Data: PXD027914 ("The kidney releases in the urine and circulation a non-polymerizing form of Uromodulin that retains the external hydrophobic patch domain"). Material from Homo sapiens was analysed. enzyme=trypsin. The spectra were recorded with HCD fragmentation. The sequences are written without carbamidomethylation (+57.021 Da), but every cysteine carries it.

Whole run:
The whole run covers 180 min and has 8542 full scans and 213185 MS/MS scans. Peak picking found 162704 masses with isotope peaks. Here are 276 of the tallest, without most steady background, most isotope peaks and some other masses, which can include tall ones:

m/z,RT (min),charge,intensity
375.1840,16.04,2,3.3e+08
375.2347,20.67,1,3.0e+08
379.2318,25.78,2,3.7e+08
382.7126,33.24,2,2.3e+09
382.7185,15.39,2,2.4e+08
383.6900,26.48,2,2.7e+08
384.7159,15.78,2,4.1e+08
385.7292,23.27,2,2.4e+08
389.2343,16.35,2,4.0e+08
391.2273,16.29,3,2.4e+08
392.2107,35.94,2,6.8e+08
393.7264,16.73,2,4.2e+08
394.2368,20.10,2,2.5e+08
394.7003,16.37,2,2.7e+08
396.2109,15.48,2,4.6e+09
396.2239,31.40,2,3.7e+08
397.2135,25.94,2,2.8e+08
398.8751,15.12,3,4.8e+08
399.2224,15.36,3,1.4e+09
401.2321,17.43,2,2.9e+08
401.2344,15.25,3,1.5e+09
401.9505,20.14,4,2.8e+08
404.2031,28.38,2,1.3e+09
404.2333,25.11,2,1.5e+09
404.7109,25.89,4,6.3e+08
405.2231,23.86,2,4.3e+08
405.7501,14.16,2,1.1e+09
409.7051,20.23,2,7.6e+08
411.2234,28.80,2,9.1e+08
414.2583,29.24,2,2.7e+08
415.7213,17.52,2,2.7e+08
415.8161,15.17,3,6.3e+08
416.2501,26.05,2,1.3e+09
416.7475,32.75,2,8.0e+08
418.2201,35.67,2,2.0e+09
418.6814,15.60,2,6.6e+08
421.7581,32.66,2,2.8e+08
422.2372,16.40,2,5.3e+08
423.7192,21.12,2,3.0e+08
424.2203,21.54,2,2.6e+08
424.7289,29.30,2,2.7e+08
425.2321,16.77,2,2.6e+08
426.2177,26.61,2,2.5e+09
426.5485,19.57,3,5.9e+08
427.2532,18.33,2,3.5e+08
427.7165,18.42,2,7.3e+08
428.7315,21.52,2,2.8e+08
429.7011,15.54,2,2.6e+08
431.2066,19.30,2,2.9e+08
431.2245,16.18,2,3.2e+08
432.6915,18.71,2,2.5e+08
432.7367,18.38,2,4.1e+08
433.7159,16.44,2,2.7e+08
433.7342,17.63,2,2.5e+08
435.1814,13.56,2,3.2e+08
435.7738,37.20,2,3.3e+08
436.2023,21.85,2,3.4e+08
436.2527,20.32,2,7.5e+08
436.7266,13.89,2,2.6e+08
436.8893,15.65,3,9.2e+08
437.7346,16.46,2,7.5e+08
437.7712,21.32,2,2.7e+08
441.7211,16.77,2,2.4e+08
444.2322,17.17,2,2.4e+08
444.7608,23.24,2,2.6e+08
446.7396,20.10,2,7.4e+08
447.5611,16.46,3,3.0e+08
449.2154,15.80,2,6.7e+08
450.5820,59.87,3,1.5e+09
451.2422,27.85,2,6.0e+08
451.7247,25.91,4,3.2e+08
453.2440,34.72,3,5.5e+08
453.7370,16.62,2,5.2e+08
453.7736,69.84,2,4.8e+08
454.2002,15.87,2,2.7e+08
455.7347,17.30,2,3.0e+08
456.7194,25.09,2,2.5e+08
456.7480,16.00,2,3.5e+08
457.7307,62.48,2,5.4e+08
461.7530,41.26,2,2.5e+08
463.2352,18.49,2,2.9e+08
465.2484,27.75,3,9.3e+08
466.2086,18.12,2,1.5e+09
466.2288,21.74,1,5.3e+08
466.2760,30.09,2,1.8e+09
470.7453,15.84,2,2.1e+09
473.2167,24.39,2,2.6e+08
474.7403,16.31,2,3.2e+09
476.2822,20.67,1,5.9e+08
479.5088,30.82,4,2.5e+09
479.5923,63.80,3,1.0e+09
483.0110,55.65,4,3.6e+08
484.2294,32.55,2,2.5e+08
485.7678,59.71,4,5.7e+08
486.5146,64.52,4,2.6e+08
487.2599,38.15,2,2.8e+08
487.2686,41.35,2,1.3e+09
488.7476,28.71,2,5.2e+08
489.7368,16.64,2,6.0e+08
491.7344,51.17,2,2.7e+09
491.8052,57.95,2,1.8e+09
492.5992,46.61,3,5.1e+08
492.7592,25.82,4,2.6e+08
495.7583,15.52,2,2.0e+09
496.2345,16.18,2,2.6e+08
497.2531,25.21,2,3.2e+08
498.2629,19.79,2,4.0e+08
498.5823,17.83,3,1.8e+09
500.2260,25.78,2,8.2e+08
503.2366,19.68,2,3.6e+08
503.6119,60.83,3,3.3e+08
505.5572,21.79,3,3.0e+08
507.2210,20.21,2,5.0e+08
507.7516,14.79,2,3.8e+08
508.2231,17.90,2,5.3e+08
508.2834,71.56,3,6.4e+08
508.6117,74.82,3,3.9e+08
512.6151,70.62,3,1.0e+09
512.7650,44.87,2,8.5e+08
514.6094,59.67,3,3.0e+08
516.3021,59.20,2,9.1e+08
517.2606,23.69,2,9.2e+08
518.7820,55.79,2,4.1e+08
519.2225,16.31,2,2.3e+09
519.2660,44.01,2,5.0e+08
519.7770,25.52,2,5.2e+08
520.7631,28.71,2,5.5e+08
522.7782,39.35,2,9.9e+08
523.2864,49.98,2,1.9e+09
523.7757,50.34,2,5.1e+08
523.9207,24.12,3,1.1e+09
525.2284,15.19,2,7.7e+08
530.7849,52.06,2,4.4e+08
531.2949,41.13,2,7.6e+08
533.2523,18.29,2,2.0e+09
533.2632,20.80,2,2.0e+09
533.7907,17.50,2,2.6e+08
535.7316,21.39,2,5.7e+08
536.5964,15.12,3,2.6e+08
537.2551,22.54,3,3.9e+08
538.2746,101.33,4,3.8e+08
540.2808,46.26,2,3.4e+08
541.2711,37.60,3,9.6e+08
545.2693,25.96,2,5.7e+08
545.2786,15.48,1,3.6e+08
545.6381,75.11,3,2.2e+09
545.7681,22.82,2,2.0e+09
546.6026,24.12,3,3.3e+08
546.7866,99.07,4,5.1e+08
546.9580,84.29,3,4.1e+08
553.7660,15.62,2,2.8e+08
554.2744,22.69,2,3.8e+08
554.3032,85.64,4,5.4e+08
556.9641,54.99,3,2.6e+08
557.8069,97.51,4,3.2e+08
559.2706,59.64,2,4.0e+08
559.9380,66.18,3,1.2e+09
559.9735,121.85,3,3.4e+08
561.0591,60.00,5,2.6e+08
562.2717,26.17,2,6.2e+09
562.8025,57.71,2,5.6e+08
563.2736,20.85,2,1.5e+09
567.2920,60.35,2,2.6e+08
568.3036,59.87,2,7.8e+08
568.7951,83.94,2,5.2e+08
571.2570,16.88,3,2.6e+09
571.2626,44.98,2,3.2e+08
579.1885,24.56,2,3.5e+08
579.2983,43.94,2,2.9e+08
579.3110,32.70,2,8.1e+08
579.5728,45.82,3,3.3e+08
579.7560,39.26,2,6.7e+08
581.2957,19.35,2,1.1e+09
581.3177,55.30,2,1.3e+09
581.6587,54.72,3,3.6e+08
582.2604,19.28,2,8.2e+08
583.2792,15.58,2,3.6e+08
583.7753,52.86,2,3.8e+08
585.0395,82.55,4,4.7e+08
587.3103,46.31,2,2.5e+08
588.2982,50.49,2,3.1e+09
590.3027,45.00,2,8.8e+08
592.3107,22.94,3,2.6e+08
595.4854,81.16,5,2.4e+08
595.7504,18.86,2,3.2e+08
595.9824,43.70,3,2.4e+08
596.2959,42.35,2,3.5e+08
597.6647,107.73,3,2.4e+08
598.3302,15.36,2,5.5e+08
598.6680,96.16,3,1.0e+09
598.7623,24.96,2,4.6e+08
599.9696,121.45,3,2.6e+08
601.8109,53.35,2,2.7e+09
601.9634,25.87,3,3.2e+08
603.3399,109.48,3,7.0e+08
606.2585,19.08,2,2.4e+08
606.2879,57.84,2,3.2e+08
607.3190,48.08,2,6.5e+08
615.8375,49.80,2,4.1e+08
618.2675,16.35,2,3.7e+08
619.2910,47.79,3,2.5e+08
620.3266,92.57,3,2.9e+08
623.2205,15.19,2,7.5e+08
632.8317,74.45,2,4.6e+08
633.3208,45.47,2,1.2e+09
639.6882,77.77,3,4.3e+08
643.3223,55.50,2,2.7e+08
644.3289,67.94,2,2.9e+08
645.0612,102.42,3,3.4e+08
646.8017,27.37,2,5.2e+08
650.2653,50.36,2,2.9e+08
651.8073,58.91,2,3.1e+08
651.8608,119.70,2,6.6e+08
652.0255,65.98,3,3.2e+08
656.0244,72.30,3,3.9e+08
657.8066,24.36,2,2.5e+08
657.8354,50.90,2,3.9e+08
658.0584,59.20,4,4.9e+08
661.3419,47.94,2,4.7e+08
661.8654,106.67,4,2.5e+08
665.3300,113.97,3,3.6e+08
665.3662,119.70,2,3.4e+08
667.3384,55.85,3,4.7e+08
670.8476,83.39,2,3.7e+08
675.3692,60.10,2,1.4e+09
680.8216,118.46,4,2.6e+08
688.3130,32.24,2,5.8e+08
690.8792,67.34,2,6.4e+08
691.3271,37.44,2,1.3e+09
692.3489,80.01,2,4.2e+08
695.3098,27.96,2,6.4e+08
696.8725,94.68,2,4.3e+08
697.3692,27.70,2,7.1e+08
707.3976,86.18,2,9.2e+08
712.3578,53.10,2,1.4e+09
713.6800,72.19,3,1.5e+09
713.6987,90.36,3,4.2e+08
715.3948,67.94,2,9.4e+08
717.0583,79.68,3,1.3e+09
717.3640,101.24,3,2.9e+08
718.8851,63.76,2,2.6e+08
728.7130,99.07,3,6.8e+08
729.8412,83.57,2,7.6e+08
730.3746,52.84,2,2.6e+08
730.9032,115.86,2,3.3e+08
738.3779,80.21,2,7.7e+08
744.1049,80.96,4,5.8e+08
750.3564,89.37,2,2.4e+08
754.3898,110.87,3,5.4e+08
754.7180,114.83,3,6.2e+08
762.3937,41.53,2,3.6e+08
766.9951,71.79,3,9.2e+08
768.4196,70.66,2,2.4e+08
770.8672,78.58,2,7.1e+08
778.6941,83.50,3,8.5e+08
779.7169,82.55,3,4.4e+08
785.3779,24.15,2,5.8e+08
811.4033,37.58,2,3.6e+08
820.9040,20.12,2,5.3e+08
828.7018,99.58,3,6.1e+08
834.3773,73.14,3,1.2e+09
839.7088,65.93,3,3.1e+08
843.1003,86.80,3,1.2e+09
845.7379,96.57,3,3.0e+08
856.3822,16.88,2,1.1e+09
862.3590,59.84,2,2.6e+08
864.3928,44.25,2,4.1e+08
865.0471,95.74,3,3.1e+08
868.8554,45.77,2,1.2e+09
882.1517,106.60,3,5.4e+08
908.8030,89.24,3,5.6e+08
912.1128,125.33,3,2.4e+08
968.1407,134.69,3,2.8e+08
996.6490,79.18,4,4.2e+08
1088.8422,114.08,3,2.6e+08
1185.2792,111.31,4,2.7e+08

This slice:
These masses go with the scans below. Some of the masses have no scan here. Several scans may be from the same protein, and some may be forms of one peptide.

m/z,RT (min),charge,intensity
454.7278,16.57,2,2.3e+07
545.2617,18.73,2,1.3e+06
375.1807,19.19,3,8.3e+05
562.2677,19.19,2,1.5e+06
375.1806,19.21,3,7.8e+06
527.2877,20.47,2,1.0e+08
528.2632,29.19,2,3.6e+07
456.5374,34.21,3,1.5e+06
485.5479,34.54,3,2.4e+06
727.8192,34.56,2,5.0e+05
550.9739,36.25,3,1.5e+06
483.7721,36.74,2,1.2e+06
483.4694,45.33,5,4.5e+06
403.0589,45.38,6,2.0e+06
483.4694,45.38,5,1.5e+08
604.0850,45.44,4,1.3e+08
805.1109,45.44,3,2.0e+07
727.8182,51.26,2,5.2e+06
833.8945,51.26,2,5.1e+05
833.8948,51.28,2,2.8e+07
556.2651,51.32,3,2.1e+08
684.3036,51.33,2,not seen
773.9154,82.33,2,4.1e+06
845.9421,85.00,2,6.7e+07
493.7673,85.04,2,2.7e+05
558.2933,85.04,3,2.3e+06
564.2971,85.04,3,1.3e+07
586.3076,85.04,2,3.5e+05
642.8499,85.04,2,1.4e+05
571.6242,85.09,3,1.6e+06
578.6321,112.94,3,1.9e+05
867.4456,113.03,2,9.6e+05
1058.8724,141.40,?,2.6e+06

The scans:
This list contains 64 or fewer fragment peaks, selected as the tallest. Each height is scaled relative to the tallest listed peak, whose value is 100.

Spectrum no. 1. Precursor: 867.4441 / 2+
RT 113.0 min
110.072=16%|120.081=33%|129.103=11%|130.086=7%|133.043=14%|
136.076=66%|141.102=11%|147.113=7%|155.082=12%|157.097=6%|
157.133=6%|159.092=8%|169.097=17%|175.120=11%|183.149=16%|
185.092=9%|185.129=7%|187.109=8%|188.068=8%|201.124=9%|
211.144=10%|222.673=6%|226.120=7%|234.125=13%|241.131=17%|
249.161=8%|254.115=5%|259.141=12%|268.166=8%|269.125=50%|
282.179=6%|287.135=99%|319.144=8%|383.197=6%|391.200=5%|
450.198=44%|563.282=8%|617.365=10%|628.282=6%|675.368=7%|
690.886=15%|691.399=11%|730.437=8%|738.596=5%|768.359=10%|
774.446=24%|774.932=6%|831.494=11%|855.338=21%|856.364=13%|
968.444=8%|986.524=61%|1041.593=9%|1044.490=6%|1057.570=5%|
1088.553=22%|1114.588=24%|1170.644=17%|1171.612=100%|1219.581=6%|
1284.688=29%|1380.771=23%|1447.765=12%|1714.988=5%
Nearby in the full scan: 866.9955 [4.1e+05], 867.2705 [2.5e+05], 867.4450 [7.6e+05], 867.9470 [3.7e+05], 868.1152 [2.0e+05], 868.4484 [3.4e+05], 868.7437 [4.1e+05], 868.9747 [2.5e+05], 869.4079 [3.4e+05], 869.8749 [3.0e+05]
Fragment matches: y(1) = 175.120, y(7) = 675.368, y(8) = 774.446, y(10) = 986.524, y(11) = 1057.570, y(12) = 1114.588, y(13) = 1171.612, y(14) = 1284.688, y(15) = 1447.765, b(2) = 188.068, b(3) = 287.135, b(4) = 450.198, b(5) = 563.282, b(3)-H2O = 269.125, a(3) = 259.141, int AP-CO = 141.102, int AP = 169.097, int SV = 187.109, int GAP = 226.120, int YIGG = 391.200, immonium Y = 136.076
Peptide matches:
- [+43.0058]-GSVYIGGAPDVATLTGGR, probability 0.90

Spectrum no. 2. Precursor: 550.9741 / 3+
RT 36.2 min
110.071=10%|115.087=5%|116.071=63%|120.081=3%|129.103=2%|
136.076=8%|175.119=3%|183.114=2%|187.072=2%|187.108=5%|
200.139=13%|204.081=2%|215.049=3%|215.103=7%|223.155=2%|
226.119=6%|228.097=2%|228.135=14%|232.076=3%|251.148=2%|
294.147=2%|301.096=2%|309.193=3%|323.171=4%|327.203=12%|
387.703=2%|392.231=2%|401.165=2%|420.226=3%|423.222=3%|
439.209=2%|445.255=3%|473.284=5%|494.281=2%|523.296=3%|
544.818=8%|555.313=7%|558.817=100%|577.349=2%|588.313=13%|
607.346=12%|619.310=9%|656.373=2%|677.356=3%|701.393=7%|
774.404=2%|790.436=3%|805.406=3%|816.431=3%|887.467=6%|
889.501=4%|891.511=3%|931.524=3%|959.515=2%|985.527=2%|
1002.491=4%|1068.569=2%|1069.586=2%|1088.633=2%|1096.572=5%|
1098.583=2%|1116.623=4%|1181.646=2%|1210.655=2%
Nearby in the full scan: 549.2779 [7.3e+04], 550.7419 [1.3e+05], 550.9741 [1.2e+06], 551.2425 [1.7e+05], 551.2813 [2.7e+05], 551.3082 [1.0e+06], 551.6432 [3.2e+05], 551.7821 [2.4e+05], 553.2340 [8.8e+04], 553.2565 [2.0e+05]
Fragment matches: y(1) = 116.071, y(10)++ = 494.281, b(2) = 228.135, b(3) = 327.203, b(5) = 577.349, b(8) = 891.511, b(10)++ = 523.296, b(11) = 1116.623, b(11)++ = 558.817, b(12)++ = 607.346, y(2)-H2O = 226.119, y(3)-H2O = 323.171, y(4)-H2O = 420.226, b(3)-H2O = 309.193, a(2) = 200.139, a(11) = 1088.633, int LH-CO = 223.155, int LH = 251.148, immonium H = 110.071
Peptide matches:
- NLVLHSARPGAPPPQP, probability 0.99

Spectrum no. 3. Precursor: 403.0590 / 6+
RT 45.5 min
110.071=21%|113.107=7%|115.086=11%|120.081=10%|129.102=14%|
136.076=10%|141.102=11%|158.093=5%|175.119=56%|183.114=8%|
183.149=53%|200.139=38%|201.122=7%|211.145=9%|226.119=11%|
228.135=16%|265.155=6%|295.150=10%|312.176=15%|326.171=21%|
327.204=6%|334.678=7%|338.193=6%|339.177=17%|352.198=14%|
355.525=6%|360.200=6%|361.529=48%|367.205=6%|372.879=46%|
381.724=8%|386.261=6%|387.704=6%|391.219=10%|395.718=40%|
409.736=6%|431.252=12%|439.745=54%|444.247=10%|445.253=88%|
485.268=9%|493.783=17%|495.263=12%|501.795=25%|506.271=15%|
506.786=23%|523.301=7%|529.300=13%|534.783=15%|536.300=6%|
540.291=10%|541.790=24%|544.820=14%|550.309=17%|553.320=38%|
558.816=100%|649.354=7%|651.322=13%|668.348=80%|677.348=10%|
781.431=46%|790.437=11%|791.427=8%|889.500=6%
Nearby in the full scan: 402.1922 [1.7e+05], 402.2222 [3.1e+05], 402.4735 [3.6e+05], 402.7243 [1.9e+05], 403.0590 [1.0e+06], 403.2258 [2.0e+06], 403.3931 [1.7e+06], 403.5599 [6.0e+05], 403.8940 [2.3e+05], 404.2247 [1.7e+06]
Compared with scan 2, the neutral mass is about 762.41 Da heavier. Recurring here: that scan's b(2), b(3), b(10)++ and b(11)++.
Fragment matches: y(1) = 175.119, y(2) = 312.176, y(4) = 553.320, y(5) = 668.348, y(5)++ = 334.678, y(6) = 781.431, y(6)++ = 391.219, y(7)++ = 439.745, y(11)++ = 649.354, b(2) = 228.135, b(3) = 327.204, b(10)++ = 523.301, b(11)++ = 558.816, b(11)+++ = 372.879, y(1)-NH3 = 158.093, y(2)-NH3 = 295.150, y(5)-NH3 = 651.322, y(8)-NH3++ = 495.263, b(11)-NH3++ = 550.309, a(2) = 200.139, int PL-CO = 183.149, int PL = 211.145, int PQ = 226.119, int PLD = 326.171, immonium H = 110.071
Peptide matches:
- NLVLHSARPGAPPPQPLDLQHR, probability 0.90

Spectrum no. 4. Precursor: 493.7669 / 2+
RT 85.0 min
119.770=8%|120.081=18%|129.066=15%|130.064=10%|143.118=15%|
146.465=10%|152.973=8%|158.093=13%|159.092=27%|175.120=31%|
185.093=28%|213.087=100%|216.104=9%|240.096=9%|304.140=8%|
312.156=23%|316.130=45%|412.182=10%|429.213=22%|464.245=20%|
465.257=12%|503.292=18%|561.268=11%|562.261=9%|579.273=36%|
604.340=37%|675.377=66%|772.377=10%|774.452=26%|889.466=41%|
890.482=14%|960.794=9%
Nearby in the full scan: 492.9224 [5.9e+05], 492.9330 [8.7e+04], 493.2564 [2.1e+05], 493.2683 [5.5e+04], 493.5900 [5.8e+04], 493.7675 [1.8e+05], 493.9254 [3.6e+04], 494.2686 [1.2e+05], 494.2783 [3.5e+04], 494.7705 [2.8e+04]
Relative to scan 1, the neutral mass is about 747.35 Da lighter. Shared peaks include scan 1's y(1), y(7) and y(8).
Fragment matches: y(1) = 175.120, y(5) = 503.292, y(6) = 604.340, y(7) = 675.377, y(8) = 774.452, y(9) = 889.466, b(2) = 213.087, b(3) = 312.156, y(1)-NH3 = 158.093, a(2) = 185.093
Peptide matches:
- PDVATLTGGR, probability 0.99

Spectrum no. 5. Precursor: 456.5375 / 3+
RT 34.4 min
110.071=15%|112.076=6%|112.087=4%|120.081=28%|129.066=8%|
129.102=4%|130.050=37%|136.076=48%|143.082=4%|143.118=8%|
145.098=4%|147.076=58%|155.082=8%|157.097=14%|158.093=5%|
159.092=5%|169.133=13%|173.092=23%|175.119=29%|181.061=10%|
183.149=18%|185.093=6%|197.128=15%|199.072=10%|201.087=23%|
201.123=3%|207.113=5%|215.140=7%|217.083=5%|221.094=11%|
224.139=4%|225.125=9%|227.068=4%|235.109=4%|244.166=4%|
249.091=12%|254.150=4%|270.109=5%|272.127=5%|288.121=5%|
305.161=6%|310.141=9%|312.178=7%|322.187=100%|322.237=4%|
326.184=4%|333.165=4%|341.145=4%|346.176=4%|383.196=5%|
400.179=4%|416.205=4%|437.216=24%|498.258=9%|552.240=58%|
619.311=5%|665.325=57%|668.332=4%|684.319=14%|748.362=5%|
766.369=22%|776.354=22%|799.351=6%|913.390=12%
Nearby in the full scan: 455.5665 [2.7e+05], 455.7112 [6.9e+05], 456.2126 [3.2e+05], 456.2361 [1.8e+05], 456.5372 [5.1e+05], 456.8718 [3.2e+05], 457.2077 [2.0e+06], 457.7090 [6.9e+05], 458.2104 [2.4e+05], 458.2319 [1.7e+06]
Fragment matches: y(1) = 175.119, y(2) = 312.178, y(3) = 498.258, y(5) = 684.319, y(6) = 799.351, y(6)++ = 400.179, y(7) = 913.390, y(1)-NH3 = 158.093, b(2)-H2O = 227.068, a(2) = 217.083, immonium H = 110.071, immonium R-NH3 = 112.087, immonium W = 159.092
Peptide matches:
- EDPINDGEWHR, probability 0.85
- anything else, probability 0.15

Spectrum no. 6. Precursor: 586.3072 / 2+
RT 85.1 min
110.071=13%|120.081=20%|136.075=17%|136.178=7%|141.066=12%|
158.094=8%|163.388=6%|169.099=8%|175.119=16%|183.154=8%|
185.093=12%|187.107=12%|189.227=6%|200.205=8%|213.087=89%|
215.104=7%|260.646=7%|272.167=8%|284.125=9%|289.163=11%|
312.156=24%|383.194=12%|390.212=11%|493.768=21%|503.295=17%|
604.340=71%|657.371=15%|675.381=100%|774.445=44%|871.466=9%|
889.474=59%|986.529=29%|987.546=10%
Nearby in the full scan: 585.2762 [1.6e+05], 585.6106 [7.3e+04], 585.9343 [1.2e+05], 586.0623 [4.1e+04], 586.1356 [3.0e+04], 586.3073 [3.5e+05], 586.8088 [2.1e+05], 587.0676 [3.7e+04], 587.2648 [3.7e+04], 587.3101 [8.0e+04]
Against scan 4, the neutral mass is about 185.08 Da heavier. The two peak together, so the shorter may have broken off the longer in the ion source. The peaks in common include that scan's y(1), y(5), y(6), y(7), y(8) and y(9).
Fragment matches: y(1) = 175.119, y(3) = 289.163, y(4) = 390.212, y(5) = 503.295, y(6) = 604.340, y(7) = 675.381, y(8) = 774.445, y(9) = 889.474, y(10) = 986.529, y(10)++ = 493.768, y(7)-H2O = 657.371, y(9)-H2O = 871.466, a(3) = 158.094, int AP = 169.099, int PD-CO = 185.093, int DV-CO = 187.107, int PD = 213.087, int DV = 215.104, int APD = 284.125, int PDV = 312.156, int APDV = 383.194
Peptide matches:
- GGAPDVATLTGGR, probability 0.99

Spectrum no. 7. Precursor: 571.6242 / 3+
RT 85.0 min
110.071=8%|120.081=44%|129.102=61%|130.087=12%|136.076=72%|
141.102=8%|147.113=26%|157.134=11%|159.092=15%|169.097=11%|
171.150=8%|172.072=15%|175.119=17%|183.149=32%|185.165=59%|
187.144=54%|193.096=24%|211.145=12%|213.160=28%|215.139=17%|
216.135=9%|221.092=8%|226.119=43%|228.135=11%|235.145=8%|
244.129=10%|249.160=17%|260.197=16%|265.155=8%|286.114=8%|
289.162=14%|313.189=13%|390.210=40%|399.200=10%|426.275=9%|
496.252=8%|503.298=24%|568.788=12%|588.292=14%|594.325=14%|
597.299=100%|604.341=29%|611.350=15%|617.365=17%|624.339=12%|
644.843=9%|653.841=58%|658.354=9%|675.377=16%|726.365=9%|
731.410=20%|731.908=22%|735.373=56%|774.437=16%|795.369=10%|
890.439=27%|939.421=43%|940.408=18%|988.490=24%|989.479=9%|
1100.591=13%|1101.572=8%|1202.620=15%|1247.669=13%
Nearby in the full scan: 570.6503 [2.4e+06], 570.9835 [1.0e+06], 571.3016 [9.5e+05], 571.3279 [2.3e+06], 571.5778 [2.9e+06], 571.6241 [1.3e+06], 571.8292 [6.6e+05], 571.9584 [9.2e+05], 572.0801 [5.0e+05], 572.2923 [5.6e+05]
Against scan 6, the neutral mass is about 541.25 Da heavier. Shared peaks include scan 6's y(1), y(3), y(4), y(5), y(6) and y(7).
Fragment matches: y(1) = 175.119, y(3) = 289.162, y(4) = 390.210, y(5) = 503.298, y(6) = 604.341, y(7) = 675.377, y(12)++ = 568.788, y(13)++ = 597.299, y(14)++ = 653.841, y(15)++ = 735.373, b(3) = 244.129, b(10) = 939.421, y(7)-NH3 = 658.354, y(13)-H2O++ = 588.292, y(15)-H2O++ = 726.365, b(3)-H2O = 226.119, a(3) = 216.135, int AP-CO = 141.102, int AP = 169.097, int TL-CO = 187.144, int TL = 215.139, int IGG = 228.135, immonium Y = 136.076
Peptide matches:
- GSVYIGGAPDVATLTGGR with a sodium ion in place of a proton (+21.982 Da) (unlocalised), probability 0.90

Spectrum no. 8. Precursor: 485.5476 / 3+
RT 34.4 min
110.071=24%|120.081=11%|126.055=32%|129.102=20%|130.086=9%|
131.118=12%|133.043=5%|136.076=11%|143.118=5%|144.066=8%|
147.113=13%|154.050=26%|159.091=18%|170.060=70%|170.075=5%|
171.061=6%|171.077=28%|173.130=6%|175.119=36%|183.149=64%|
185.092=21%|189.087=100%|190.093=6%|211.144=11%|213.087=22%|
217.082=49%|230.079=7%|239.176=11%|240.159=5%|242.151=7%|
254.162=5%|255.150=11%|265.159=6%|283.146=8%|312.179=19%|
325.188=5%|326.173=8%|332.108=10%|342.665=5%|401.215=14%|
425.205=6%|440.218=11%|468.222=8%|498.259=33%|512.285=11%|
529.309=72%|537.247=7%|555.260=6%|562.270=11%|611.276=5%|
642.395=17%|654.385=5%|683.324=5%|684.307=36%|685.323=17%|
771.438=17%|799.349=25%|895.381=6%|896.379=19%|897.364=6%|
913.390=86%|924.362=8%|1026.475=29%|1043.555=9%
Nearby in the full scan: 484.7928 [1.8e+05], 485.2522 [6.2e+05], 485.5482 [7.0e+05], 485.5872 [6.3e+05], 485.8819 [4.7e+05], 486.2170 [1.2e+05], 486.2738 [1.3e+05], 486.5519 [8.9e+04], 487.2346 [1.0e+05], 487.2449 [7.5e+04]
Relative to scan 5, this peptide measures about 87.03 Da heavier. Shared peaks include scan 5's y(1), y(2), y(3), y(6) and y(7).
Fragment matches: y(1) = 175.119, y(2) = 312.179, y(3) = 498.259, y(5)++ = 342.665, y(6) = 799.349, y(7) = 913.390, y(8) = 1026.475, y(9)++ = 562.270, y(11)++ = 684.307, b(2) = 217.082, b(3) = 332.108, y(7)-H2O = 895.381, y(7)-NH3 = 896.379, y(10)-NH3++ = 611.276, a(2) = 189.087, int PI-CO = 183.149, int DP-CO = 185.092, int PI = 211.144, int DP = 213.087, int ND = 230.079, int PIN = 325.188, int DPI = 326.173, int DPIN = 440.218, immonium H = 110.071, immonium W = 159.091, a(2) iso1 = 190.093
Peptide matches:
- SEDPINDGEWHR, probability 0.99

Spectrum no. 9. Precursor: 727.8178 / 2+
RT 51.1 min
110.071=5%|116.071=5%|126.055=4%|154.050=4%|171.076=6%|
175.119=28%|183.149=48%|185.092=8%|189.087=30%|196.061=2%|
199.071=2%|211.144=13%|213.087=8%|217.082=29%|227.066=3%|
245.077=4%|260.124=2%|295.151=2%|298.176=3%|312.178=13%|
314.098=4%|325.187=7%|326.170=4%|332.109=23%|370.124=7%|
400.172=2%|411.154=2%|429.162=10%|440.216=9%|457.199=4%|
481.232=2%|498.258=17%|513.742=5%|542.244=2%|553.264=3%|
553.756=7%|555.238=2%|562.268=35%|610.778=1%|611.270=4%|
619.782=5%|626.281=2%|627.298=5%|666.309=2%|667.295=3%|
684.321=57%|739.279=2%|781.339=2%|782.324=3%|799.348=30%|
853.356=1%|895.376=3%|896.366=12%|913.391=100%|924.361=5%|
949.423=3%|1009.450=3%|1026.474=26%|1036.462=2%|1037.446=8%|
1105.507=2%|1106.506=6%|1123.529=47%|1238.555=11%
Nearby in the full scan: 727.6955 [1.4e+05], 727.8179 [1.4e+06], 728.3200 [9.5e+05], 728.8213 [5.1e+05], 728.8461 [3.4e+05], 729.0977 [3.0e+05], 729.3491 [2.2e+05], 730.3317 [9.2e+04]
The same neutral mass as scan 8, in a different charge state, but 17 min later. Shared peaks include scan 8's b(3), y(1), y(2), y(3), y(6), y(7), y(8) and y(9)++.
Fragment matches: y(1) = 175.119, y(2) = 312.178, y(3) = 498.258, y(4) = 627.298, y(5) = 684.321, y(6) = 799.348, y(7) = 913.391, y(7)++ = 457.199, y(8) = 1026.474, y(8)++ = 513.742, y(9) = 1123.529, y(9)++ = 562.268, y(10) = 1238.555, y(10)++ = 619.782, b(2) = 217.082, b(3) = 332.109, b(4) = 429.162, b(5) = 542.244, y(2)-NH3 = 295.151, y(3)-NH3 = 481.232, y(5)-H2O = 666.309, y(5)-NH3 = 667.295, y(6)-H2O = 781.339, y(6)-NH3 = 782.324, y(7)-H2O = 895.376, y(7)-NH3 = 896.366, y(8)-NH3 = 1009.450, y(9)-NH3 = 1106.506, y(9)-H2O++ = 553.264, y(9)-NH3++ = 553.756, y(10)-H2O++ = 610.778, y(10)-NH3++ = 611.270, b(2)-H2O = 199.071, b(3)-H2O = 314.098, b(4)-H2O = 411.154, a(2) = 189.087, int PI-CO = 183.149, int DP-CO = 185.092, int PI = 211.144, int DP = 213.087, int ED-H2O = 227.066, int ED = 245.077, int PIN = 325.187, int DPI = 326.170, int DPIN = 440.216, int PINDGE = 626.281, immonium H = 110.071
Peptide matches:
- SEDPINDGEWHR, probability 0.99

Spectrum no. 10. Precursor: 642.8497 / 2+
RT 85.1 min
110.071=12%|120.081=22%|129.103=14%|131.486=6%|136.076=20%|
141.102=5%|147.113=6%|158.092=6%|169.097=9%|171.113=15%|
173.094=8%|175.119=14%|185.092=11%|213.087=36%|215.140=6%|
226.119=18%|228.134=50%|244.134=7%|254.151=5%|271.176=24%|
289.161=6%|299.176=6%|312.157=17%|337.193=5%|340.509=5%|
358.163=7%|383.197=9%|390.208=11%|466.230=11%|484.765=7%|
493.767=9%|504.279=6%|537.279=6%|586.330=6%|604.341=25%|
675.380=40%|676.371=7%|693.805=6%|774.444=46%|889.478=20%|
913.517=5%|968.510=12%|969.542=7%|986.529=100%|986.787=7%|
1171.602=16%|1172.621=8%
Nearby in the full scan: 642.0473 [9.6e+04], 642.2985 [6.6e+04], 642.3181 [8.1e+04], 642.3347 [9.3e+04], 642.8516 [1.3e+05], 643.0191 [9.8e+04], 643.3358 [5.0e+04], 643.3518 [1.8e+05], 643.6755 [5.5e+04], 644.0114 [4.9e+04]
Against scan 6, the neutral mass is about 113.09 Da heavier. The two peak together, so the shorter may have broken off the longer in the ion source. The peaks in common include that scan's y(3), y(4), y(6), y(7), y(8), y(9), y(10) and y(10)++.
Fragment matches: y(1) = 175.119, y(3) = 289.161, y(4) = 390.208, y(6) = 604.341, y(7) = 675.380, y(8) = 774.444, y(9) = 889.478, y(10) = 986.529, y(10)++ = 493.767, y(13) = 1171.602, b(2) = 171.113, b(3) = 228.134, b(4) = 299.176, y(1)-NH3 = 158.092, y(6)-H2O = 586.330, y(10)-H2O = 968.510, y(10)-H2O++ = 484.765, a(4) = 271.176, int AP-CO = 141.102, int AP = 169.097, int AT = 173.094, int PD-CO = 185.092, int PD = 213.087, int TL = 215.140, int GAP = 226.119, int PDV = 312.157
Peptide matches:
- IGGAPDVATLTGGR, probability 0.99

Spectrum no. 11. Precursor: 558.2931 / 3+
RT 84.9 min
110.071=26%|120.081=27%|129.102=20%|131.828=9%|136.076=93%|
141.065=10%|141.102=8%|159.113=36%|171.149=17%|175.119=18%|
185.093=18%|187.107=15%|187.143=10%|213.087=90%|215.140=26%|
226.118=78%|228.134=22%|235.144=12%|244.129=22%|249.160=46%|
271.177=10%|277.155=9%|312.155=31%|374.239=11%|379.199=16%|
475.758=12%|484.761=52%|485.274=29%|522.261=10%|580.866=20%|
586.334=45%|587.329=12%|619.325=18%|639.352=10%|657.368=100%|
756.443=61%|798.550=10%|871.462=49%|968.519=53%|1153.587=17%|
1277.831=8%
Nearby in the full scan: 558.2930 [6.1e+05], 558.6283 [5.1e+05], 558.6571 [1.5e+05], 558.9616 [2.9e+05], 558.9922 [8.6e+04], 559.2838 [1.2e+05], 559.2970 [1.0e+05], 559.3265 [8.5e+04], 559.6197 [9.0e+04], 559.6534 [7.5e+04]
Fragment matches: y(1) = 175.119, y(5) = 485.274, y(6) = 586.334, y(7) = 657.368, y(8) = 756.443, y(9) = 871.462, y(10) = 968.519, y(10)++ = 484.761, y(13) = 1153.587, b(3) = 244.129, y(7)-H2O = 639.352, y(10)-H2O++ = 475.758, b(3)-H2O = 226.118, int T[-18.0106]G = 141.065, int SV-CO = 159.113, int PD-CO = 185.093, int SV = 187.107, int TL-CO = 187.143, int PD = 213.087, int TL = 215.140, int IGG = 228.134, int YI-CO = 249.160, int YI = 277.155, int PDV = 312.155, immonium Y = 136.076
Peptide matches:
- GSVYIGGAPDVATLT[-18.0106]GGR, probability 0.75
- GSVYIGGAPDVAT[-18.0106]LTGGR, probability 0.05
- anything else, probability 0.20
These differ only in where the modification sits.

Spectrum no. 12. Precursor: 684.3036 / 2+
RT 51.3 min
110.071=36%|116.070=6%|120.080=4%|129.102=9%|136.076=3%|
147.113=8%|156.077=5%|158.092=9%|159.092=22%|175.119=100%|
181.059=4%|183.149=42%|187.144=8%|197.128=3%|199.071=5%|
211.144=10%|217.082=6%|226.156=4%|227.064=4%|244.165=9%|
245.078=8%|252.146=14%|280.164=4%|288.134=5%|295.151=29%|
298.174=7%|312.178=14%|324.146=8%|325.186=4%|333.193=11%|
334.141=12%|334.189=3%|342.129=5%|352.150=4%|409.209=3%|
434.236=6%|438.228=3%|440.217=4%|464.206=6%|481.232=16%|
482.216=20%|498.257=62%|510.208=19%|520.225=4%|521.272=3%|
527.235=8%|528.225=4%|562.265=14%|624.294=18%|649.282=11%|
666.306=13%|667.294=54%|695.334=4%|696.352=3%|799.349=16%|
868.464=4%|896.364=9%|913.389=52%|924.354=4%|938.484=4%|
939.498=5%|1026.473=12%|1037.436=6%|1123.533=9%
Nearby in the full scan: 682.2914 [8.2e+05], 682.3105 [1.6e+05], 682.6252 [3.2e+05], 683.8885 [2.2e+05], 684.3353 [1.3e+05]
Same neutral mass as scan 5, in a different charge state, but 17 min later. Recurring here: that scan's y(1), y(2), y(3), y(6) and y(7).
Fragment matches: y(1) = 175.119, y(2) = 312.178, y(3) = 498.257, y(6) = 799.349, y(7) = 913.389, y(8) = 1026.473, y(9) = 1123.533, y(9)++ = 562.265, b(2) = 245.078, b(3) = 342.129, y(1)-NH3 = 158.092, y(2)-NH3 = 295.151, y(3)-NH3 = 481.232, y(5)-H2O = 666.306, y(5)-NH3 = 667.294, y(7)-NH3 = 896.364, b(2)-H2O = 227.064, a(2) = 217.082, int PI-CO = 183.149, int PI = 211.144, int WH = 324.146, int PIN = 325.186, int DPIN = 440.217, int GEWH = 510.208, immonium H = 110.071, immonium W = 159.092
Peptide matches:
- EDPINDGEWHR, probability 0.99

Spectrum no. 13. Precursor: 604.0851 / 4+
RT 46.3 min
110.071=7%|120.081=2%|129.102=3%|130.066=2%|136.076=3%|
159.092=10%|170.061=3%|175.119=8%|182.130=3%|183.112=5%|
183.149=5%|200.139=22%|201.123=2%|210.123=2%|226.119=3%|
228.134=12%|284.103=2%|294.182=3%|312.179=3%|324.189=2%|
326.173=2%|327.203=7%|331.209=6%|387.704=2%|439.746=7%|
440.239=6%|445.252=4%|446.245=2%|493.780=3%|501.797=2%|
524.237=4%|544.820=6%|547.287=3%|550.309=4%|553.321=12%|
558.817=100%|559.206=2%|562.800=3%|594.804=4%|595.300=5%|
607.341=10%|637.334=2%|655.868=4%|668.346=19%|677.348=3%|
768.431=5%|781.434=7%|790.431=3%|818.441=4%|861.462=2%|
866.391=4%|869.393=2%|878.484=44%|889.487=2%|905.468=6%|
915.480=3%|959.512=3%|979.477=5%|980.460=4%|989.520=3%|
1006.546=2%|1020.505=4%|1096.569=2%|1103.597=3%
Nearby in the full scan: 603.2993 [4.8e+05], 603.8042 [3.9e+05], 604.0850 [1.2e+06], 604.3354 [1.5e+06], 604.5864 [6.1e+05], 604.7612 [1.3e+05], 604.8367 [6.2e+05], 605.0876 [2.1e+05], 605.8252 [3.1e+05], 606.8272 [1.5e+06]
The same neutral mass as scan 3, at another charge. Shared peaks include scan 3's b(3), b(11)++, y(1), y(2), y(4), y(5), y(6) and y(7)++.
Fragment matches: y(1) = 175.119, y(2) = 312.179, y(3) = 440.239, y(4) = 553.321, y(5) = 668.346, y(6) = 781.434, y(7) = 878.484, y(7)++ = 439.746, y(8) = 1006.546, y(9) = 1103.597, b(2) = 228.134, b(3) = 327.203, b(11)++ = 558.817, b(12)++ = 607.341, b(13)++ = 655.868, b(15)++ = 768.431, y(7)-NH3 = 861.462, y(8)-NH3 = 989.520, b(2)-H2O = 210.123, b(11)-NH3++ = 550.309, a(2) = 200.139, int PQ = 226.119, int PLD = 326.173, immonium H = 110.071
Peptide matches:
- NLVLHSARPGAPPPQPLDLQHR, probability 0.99

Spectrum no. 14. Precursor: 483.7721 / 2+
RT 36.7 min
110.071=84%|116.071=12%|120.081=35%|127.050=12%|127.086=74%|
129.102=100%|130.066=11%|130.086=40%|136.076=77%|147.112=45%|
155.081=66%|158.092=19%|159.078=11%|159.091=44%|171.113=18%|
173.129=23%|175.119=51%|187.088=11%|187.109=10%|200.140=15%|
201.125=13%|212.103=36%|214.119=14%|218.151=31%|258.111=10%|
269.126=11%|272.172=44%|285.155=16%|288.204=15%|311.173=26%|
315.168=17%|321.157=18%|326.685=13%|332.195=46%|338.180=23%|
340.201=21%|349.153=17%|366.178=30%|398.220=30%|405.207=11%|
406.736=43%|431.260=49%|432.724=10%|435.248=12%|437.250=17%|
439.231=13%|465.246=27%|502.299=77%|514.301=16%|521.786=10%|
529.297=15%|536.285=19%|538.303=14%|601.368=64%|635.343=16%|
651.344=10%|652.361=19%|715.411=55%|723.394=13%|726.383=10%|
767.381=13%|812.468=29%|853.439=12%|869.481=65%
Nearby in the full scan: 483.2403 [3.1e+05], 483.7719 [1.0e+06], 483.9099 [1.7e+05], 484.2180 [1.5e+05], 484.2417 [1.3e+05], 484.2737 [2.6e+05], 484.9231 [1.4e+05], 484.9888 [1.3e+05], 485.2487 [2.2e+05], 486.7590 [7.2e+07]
Fragment matches: y(1) = 147.112, y(2) = 218.151, y(3) = 332.195, y(4) = 431.260, y(5) = 502.299, y(6) = 601.368, y(7) = 715.411, y(8) = 812.468, y(8)++ = 406.736, y(9) = 869.481, y(9)++ = 435.248, b(2) = 155.081, b(4) = 366.178, b(5) = 465.246, b(6) = 536.285, b(7) = 635.343, y(1)-H2O = 129.102, y(1)-NH3 = 130.086, y(2)-H2O = 200.140, y(2)-NH3 = 201.125, y(3)-NH3 = 315.168, y(8)-NH3++ = 398.220, b(4)-NH3 = 349.153, a(2) = 127.086, a(4) = 338.180, a(5) = 437.250, int VA = 171.113, int PN = 212.103, int NV = 214.119, int GPN = 269.126, int NVA = 285.155, int PNV = 311.173
Peptide matches:
- PGPNVAVNAK, probability 0.99

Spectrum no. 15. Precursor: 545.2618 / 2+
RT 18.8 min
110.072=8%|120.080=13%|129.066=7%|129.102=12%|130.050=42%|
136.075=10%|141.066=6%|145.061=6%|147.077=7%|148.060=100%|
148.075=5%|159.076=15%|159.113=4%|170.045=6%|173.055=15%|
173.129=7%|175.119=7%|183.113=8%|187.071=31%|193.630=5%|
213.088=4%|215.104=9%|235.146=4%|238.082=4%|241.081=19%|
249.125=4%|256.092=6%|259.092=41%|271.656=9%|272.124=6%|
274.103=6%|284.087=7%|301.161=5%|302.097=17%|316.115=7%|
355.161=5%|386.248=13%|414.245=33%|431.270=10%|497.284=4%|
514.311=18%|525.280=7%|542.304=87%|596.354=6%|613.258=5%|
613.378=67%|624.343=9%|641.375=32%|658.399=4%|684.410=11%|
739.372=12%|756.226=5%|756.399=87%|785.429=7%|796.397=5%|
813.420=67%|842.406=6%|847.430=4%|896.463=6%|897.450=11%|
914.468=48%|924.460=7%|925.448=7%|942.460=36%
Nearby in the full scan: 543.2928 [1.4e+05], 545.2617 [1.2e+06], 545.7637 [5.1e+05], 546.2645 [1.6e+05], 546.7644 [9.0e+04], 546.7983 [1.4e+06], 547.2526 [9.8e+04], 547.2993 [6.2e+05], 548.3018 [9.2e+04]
Fragment matches: y(1) = 148.060, b(3) = 301.161, b(4) = 414.245, b(5) = 542.304, b(5)++ = 271.656, b(6) = 641.375, b(7) = 756.399, b(8) = 813.420, b(9) = 942.460, y(1)-H2O = 130.050, y(2)-H2O = 259.092, y(3)-H2O = 316.115, b(5)-NH3 = 525.280, b(6)-NH3 = 624.343, b(7)-NH3 = 739.372, b(8)-NH3 = 796.397, b(9)-H2O = 924.460, a(4) = 386.248, a(5) = 514.311, a(6) = 613.378, a(8) = 785.429, a(9) = 914.468, int GS = 145.061, int GE-CO = 159.076, int DG = 173.055, int GE = 187.071, int VD = 215.104, int VDG = 272.124, int DGE-H2O = 284.087, int DGE = 302.097
Peptide matches:
- RGSIQVDGEE, probability 0.99

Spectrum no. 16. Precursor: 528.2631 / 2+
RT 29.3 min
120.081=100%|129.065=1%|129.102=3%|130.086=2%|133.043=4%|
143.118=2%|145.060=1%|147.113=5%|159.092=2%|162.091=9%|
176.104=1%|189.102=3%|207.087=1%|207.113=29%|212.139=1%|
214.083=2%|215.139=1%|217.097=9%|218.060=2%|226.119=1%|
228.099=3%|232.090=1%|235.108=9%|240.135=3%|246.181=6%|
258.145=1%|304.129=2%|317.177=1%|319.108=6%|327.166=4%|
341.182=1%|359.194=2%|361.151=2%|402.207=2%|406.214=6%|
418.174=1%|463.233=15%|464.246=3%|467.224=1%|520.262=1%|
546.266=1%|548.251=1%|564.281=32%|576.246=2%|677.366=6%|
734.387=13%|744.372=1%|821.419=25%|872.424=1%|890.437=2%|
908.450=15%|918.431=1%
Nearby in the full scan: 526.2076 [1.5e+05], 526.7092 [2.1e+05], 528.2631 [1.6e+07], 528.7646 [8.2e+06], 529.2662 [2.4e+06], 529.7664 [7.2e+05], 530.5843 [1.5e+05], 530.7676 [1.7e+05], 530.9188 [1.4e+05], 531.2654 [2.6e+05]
Fragment matches: y(1) = 147.113, y(2) = 246.181, y(3) = 406.214, y(4) = 463.233, y(5) = 564.281, y(6) = 677.366, y(7) = 734.387, y(8) = 821.419, y(9) = 908.450, b(2) = 235.108, y(1)-H2O = 129.102, y(1)-NH3 = 130.086, y(5)-H2O = 546.266, y(8)-H2O++ = 402.207, y(9)-H2O = 890.437, b(2)-H2O = 217.097, b(3)-H2O = 304.129, b(4)-H2O = 361.151, a(2) = 207.113, int SG = 145.060, int IT = 215.139, int GC = 218.060, int SGI-H2O = 240.135, int SGI = 258.145, int TGC = 319.108, int SGIT = 359.194, int TGCV = 418.174, immonium F = 120.081, immonium C(cam) = 133.043
Peptide matches:
- FSSGITGCVK, probability 0.99

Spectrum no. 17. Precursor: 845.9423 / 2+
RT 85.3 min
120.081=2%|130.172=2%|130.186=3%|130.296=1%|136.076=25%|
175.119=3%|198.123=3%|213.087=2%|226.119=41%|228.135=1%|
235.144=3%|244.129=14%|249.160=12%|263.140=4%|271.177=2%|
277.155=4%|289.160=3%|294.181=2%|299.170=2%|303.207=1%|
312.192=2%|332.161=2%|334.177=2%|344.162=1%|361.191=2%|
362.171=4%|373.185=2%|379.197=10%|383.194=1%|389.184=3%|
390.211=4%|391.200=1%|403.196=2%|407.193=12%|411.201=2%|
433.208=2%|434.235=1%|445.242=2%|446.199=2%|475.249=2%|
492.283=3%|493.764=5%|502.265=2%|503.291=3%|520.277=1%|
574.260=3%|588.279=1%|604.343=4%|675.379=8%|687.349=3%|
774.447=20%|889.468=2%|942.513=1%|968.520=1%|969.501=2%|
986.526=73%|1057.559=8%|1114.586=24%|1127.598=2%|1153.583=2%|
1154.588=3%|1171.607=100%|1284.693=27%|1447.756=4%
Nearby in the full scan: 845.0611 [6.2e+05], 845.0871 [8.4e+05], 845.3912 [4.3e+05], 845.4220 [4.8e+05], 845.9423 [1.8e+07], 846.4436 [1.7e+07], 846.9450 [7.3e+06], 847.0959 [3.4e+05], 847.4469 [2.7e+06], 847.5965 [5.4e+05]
Against scan 7, this peptide measures about 21.98 Da lighter. The peaks in common include that scan's b(3), y(1), y(3), y(4), y(5), y(6) and y(7).
Fragment matches: y(1) = 175.119, y(3) = 289.160, y(4) = 390.211, y(5) = 503.291, y(6) = 604.343, y(7) = 675.379, y(8) = 774.447, y(9) = 889.468, y(9)++ = 445.242, y(10) = 986.526, y(10)++ = 493.764, y(11) = 1057.559, y(12) = 1114.586, y(13) = 1171.607, y(14) = 1284.693, y(15) = 1447.756, b(3) = 244.129, b(4) = 407.193, b(5) = 520.277, y(4)-NH3 = 373.185, y(10)-H2O = 968.520, y(10)-NH3 = 969.501, y(13)-NH3 = 1154.588, b(3)-H2O = 226.119, b(4)-H2O = 389.184, b(5)-H2O = 502.265, b(8)-H2O = 687.349, a(4) = 379.197, a(5) = 492.283, int PD = 213.087, int IGG = 228.135, int VY-CO = 235.144, int YI-CO = 249.160, int VY = 263.140, int YI = 277.155, int IGGA = 299.170, int YIG = 334.177, int APDV = 383.194, int YIGG = 391.200, immonium Y = 136.076
Peptide matches:
- GSVYIGGAPDVATLTGGR, probability 0.99

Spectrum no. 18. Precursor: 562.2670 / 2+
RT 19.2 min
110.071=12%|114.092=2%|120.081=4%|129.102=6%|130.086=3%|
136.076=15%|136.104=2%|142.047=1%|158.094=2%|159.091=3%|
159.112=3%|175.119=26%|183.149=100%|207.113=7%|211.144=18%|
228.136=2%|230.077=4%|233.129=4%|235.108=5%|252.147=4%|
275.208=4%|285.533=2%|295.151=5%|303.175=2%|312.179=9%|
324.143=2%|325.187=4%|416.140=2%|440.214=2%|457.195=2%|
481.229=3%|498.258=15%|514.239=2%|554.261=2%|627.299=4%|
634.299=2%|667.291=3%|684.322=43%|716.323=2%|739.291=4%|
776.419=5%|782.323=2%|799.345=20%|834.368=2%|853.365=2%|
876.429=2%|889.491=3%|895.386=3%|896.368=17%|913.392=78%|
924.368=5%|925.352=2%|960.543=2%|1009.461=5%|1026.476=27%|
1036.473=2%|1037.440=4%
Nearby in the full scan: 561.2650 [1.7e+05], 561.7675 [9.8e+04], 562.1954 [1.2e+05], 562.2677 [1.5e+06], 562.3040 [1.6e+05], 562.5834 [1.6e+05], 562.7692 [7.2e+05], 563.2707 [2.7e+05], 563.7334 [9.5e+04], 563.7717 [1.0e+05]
Against scan 5, this peptide measures about 244.07 Da lighter. Shared peaks include scan 5's y(1), y(2), y(3), y(5), y(6) and y(7).
Fragment matches: y(1) = 175.119, y(2) = 312.179, y(3) = 498.258, y(4) = 627.299, y(5) = 684.322, y(6) = 799.345, y(7) = 913.392, y(7)++ = 457.195, y(8) = 1026.476, b(2) = 211.144, b(3) = 325.187, b(4) = 440.214, y(1)-NH3 = 158.094, y(2)-NH3 = 295.151, y(3)-NH3 = 481.229, y(5)-NH3 = 667.291, y(6)-NH3 = 782.323, y(7)-H2O = 895.386, y(7)-NH3 = 896.368, a(2) = 183.149, int IN = 228.136, int ND = 230.077, int WH = 324.143, int NDGE = 416.140, immonium H = 110.071, immonium W = 159.091
Peptide matches:
- PINDGEWHR, probability 0.99

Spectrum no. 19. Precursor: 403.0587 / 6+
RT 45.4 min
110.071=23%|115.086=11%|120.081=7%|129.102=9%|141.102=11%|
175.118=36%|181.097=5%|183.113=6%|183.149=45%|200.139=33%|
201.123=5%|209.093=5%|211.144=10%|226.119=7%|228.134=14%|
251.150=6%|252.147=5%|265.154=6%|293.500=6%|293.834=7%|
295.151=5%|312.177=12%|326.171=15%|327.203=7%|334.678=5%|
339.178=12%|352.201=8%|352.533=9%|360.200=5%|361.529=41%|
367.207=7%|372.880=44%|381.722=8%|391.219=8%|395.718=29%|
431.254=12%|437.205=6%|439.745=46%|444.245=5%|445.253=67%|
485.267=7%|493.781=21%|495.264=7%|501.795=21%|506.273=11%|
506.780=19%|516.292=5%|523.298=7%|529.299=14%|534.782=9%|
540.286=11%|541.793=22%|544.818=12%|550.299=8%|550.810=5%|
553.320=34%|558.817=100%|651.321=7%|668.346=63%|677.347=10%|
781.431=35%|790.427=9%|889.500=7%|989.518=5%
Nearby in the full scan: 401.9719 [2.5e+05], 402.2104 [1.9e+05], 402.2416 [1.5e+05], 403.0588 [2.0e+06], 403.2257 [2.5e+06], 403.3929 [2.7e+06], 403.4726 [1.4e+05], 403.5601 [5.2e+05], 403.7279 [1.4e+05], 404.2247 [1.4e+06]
The same precursor as scan 3 and at about the same time. Shared peaks include that scan's y(1), y(2), y(4), y(5), y(5)++, y(6), y(6)++ and y(7)++.
Fragment matches: y(1) = 175.118, y(2) = 312.177, y(4) = 553.320, y(5) = 668.346, y(5)++ = 334.678, y(6) = 781.431, y(6)++ = 391.219, y(7)++ = 439.745, y(7)+++ = 293.500, b(2) = 228.134, b(3) = 327.203, b(10)++ = 523.298, b(11)++ = 558.817, b(11)+++ = 372.880, y(2)-NH3 = 295.151, y(5)-NH3 = 651.321, y(8)-NH3 = 989.518, y(8)-NH3++ = 495.264, b(11)-NH3++ = 550.299, a(2) = 200.139, int PL-CO = 183.149, int PL = 211.144, int PQ = 226.119, int LH = 251.150, int PLD = 326.171, immonium H = 110.071, y(7)+++ iso1 = 293.834
Peptide matches:
- NLVLHSARPGAPPPQPLDLQHR, probability 0.90

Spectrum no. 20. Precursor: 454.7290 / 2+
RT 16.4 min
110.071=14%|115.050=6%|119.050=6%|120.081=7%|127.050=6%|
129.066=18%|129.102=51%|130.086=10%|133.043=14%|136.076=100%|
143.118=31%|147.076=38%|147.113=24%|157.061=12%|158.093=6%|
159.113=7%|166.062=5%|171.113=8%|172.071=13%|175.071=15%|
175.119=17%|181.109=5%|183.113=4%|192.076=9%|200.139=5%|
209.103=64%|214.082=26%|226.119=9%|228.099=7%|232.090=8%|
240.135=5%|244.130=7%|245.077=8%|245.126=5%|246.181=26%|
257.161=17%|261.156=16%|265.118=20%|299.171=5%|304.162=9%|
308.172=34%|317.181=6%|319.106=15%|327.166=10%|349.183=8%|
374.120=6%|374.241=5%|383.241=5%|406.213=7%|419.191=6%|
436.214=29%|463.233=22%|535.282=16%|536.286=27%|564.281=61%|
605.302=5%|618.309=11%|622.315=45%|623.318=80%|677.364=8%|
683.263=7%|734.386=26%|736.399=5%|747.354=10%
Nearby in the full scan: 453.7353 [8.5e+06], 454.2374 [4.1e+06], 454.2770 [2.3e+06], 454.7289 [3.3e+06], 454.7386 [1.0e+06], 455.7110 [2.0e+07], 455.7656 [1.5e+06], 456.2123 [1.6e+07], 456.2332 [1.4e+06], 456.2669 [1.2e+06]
Against scan 16, this peptide measures about 147.07 Da lighter. Recurring here: scan 16's y(1), y(2), y(3), y(4), y(5), y(6) and y(7).
Fragment matches: y(1) = 147.113, y(2) = 246.181, y(3) = 406.213, y(4) = 463.233, y(5) = 564.281, y(6) = 677.364, y(7) = 734.386, b(2) = 175.071, b(3) = 232.090, y(1)-H2O = 129.102, y(1)-NH3 = 130.086, b(2)-H2O = 157.061, b(3)-H2O = 214.082, b(4)-H2O = 327.166, a(2) = 147.076, int TGC = 319.106, immonium C(cam) = 133.043
Peptide matches:
- SSGITGCVK, probability 0.99

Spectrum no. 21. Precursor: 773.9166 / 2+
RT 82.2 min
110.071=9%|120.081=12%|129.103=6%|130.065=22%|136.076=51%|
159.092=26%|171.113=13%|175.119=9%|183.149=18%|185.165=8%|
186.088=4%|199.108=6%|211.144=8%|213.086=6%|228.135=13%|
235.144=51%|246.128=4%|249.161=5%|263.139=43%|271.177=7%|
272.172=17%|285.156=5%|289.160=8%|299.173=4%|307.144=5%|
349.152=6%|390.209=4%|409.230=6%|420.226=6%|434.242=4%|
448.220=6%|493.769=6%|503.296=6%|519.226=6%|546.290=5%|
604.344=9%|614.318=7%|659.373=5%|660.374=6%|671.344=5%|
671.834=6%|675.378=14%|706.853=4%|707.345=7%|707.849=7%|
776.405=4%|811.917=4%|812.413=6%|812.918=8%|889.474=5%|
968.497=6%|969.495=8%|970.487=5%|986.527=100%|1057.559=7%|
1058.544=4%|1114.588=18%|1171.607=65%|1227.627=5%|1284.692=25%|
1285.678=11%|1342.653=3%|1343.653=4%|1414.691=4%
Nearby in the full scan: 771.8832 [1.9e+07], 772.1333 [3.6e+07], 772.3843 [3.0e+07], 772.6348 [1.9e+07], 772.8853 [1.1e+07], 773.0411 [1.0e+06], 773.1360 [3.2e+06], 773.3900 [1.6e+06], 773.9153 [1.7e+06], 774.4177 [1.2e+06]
Against scan 17, this peptide measures about 144.05 Da lighter. Recurring here: that scan's y(7), y(9), y(10), y(10)++, y(11), y(12), y(13) and y(14). Shifted by that mass: that scan's b(4) to 263.139 (b(2) here).
Fragment matches: y(1) = 175.119, y(3) = 289.160, y(4) = 390.209, y(5) = 503.296, y(6) = 604.344, y(7) = 675.378, y(9) = 889.474, y(10) = 986.527, y(10)++ = 493.769, y(11) = 1057.559, y(12) = 1114.588, y(13) = 1171.607, y(14) = 1284.692, b(2) = 263.139, y(10)-NH3 = 969.495, a(2) = 235.144, int IG = 171.113, int GGA = 186.088, int PD = 213.086, int IGG = 228.135, int IGGA = 299.173, immonium Y = 136.076
Peptide matches:
- VYIGGAPDVATLTGGR, probability 0.99

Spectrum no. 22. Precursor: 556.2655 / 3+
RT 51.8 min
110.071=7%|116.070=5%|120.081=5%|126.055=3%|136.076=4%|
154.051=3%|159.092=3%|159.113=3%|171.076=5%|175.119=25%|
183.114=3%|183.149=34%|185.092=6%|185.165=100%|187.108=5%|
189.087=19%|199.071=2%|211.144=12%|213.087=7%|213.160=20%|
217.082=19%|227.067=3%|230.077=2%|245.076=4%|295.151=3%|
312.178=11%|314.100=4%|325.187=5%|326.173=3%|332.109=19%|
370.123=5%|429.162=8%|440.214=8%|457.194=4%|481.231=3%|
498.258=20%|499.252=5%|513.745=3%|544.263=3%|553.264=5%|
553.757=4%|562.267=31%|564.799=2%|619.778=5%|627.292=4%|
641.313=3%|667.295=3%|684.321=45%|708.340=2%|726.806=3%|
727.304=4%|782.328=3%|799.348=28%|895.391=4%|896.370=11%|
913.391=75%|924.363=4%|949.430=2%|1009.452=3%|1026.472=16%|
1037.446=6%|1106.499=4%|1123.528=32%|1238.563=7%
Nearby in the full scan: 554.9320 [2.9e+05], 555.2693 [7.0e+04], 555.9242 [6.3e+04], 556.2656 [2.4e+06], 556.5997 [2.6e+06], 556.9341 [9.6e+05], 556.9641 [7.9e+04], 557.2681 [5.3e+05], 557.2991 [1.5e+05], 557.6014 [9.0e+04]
Compared with scan 9, the neutral mass is about 212.15 Da heavier. Recurring here: that scan's y(7), y(7)++, y(8), y(8)++, y(9), y(9)++, y(10) and y(10)++. Shifted by that mass: scan 9's b(3) to 544.263 (b(5) here), b(4) to 641.313 (b(6) here).
Fragment matches: y(1) = 175.119, y(2) = 312.178, y(3) = 498.258, y(4) = 627.292, y(5) = 684.321, y(6) = 799.348, y(7) = 913.391, y(7)++ = 457.194, y(8) = 1026.472, y(8)++ = 513.745, y(9) = 1123.528, y(9)++ = 562.267, y(10) = 1238.563, y(10)++ = 619.778, b(2) = 213.160, b(5) = 544.263, b(6) = 641.313, y(2)-NH3 = 295.151, y(3)-NH3 = 481.231, y(5)-NH3 = 667.295, y(6)-NH3 = 782.328, y(7)-H2O = 895.391, y(7)-NH3 = 896.370, y(8)-NH3 = 1009.452, y(9)-NH3 = 1106.499, y(9)-H2O++ = 553.264, y(9)-NH3++ = 553.757, a(2) = 185.165, int VS-CO = 159.113, int PI-CO = 183.149, int DP-CO = 185.092, int VS = 187.108, int SE-CO = 189.087, int SE-H2O = 199.071, int PI = 211.144, int DP = 213.087, int SE = 217.082, int ED-H2O = 227.067, int ND = 230.077, int ED = 245.076, int SED-H2O = 314.100, int PIN = 325.187, int DPI = 326.173, int SED = 332.109, int SEDP = 429.162, int DPIN = 440.214, immonium H = 110.071, immonium W = 159.092
Peptide matches:
- LVSEDPINDGEWHR, probability 0.99

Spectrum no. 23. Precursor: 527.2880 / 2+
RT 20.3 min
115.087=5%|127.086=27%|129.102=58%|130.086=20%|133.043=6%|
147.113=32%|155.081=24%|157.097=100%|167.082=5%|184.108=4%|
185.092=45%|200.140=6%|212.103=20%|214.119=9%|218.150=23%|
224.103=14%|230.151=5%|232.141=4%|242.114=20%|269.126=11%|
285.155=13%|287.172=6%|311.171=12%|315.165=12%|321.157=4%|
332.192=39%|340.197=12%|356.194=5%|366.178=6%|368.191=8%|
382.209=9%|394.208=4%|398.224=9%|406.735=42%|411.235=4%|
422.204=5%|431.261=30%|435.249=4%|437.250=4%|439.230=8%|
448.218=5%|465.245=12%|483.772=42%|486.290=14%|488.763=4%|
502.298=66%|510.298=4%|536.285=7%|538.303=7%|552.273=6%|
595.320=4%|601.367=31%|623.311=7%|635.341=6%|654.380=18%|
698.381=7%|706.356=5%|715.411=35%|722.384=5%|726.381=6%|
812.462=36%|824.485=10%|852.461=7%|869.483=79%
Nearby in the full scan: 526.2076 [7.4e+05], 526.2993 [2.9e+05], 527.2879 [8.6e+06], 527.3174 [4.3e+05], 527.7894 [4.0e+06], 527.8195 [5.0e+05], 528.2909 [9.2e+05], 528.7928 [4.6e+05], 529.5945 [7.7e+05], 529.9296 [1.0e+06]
Relative to scan 14, this peptide measures about 87.03 Da heavier. The peaks in common include scan 14's y(4), y(5), y(6), y(7), y(8), y(8)++, y(9) and y(9)++. Shifted by that mass: that scan's b(2) to 242.114 (b(3) here), b(5) to 552.273 (b(6) here), b(6) to 623.311 (b(7) here), b(7) to 722.384 (b(8) here).
Fragment matches: y(1) = 147.113, y(2) = 218.150, y(3) = 332.192, y(4) = 431.261, y(5) = 502.298, y(6) = 601.367, y(7) = 715.411, y(8) = 812.462, y(8)++ = 406.735, y(9) = 869.483, y(9)++ = 435.249, y(10)++ = 483.772, b(2) = 185.092, b(3) = 242.114, b(6) = 552.273, b(7) = 623.311, b(8) = 722.384, y(1)-H2O = 129.102, y(1)-NH3 = 130.086, y(2)-H2O = 200.140, y(3)-NH3 = 315.165, y(7)-NH3 = 698.381, y(8)-NH3++ = 398.224, y(9)-NH3 = 852.461, b(2)-H2O = 167.082, b(3)-H2O = 224.103, b(4)-H2O = 321.157, a(2) = 157.097, a(3) = 214.119, a(7) = 595.320, int PG-CO = 127.086, int PG = 155.081, int PN-CO = 184.108, int PN = 212.103, int GPN = 269.126, int NVA = 285.155, int PNV = 311.171, int AVNA = 356.194, int PGPN = 366.178, int GPNV = 368.191, int PNVA = 382.209, int PGPNV = 465.245, int PGPNVA = 536.285
Peptide matches:
- SPGPNVAVNAK, probability 0.99

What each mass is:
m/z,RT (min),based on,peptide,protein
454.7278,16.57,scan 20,SSGITGCVK,HSPG2
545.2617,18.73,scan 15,RGSIQVDGEE,HSPG2
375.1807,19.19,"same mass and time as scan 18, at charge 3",PINDGEWHR,HSPG2
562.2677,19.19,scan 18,PINDGEWHR,HSPG2
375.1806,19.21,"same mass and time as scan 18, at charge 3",PINDGEWHR,HSPG2
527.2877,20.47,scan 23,SPGPNVAVNAK,HSPG2
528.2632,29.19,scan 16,FSSGITGCVK,HSPG2
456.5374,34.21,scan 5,EDPINDGEWHR,HSPG2
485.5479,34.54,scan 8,SEDPINDGEWHR,HSPG2
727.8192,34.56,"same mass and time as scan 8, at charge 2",SEDPINDGEWHR,HSPG2
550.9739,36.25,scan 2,NLVLHSARPGAPPPQP,HSPG2
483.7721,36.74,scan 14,PGPNVAVNAK,HSPG2
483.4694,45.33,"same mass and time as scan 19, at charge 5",NLVLHSARPGAPPPQPLDLQHR,HSPG2
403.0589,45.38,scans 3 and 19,NLVLHSARPGAPPPQPLDLQHR,HSPG2
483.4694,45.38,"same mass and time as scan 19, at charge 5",NLVLHSARPGAPPPQPLDLQHR,HSPG2
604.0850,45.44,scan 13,NLVLHSARPGAPPPQPLDLQHR,HSPG2
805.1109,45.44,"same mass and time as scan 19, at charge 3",NLVLHSARPGAPPPQPLDLQHR,HSPG2
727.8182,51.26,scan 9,SEDPINDGEWHR,HSPG2
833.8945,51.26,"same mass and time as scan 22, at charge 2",LVSEDPINDGEWHR,HSPG2
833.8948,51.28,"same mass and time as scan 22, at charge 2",LVSEDPINDGEWHR,HSPG2
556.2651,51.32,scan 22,LVSEDPINDGEWHR,HSPG2
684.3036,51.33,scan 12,EDPINDGEWHR,HSPG2
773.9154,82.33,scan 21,VYIGGAPDVATLTGGR,HSPG2
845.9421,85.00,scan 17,GSVYIGGAPDVATLTGGR,HSPG2
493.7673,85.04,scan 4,PDVATLTGGR,HSPG2
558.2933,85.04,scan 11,GSVYIGGAPDVATLT[-18.0106]GGR (site uncertain),HSPG2
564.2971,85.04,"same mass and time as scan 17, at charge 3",GSVYIGGAPDVATLTGGR,HSPG2
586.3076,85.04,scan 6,GGAPDVATLTGGR,HSPG2
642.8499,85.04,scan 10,IGGAPDVATLTGGR,HSPG2
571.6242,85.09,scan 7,"GSVYIGGAPDVATLTGGR, carrying a sodium ion in place of a proton (+21.982 Da) at an undetermined site",HSPG2
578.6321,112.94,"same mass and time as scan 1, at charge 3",[+43.0058]-GSVYIGGAPDVATLTGGR,HSPG2
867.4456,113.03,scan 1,[+43.0058]-GSVYIGGAPDVATLTGGR,HSPG2
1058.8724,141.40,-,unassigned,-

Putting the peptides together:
- Scans 1, 2, 3, 4, 5, 6, 7, 8, 9, 10, 11, 12, 13, 14, 15, 16, 17, 18, 19, 20, 21, 22 and 23: 16 peptides of Basement membrane-specific heparan sulfate proteoglycan core protein (HSPG2, P98160). These scans cover residues 4282-4295, 4304-4313 and 4319-4379 of its 4391 residues.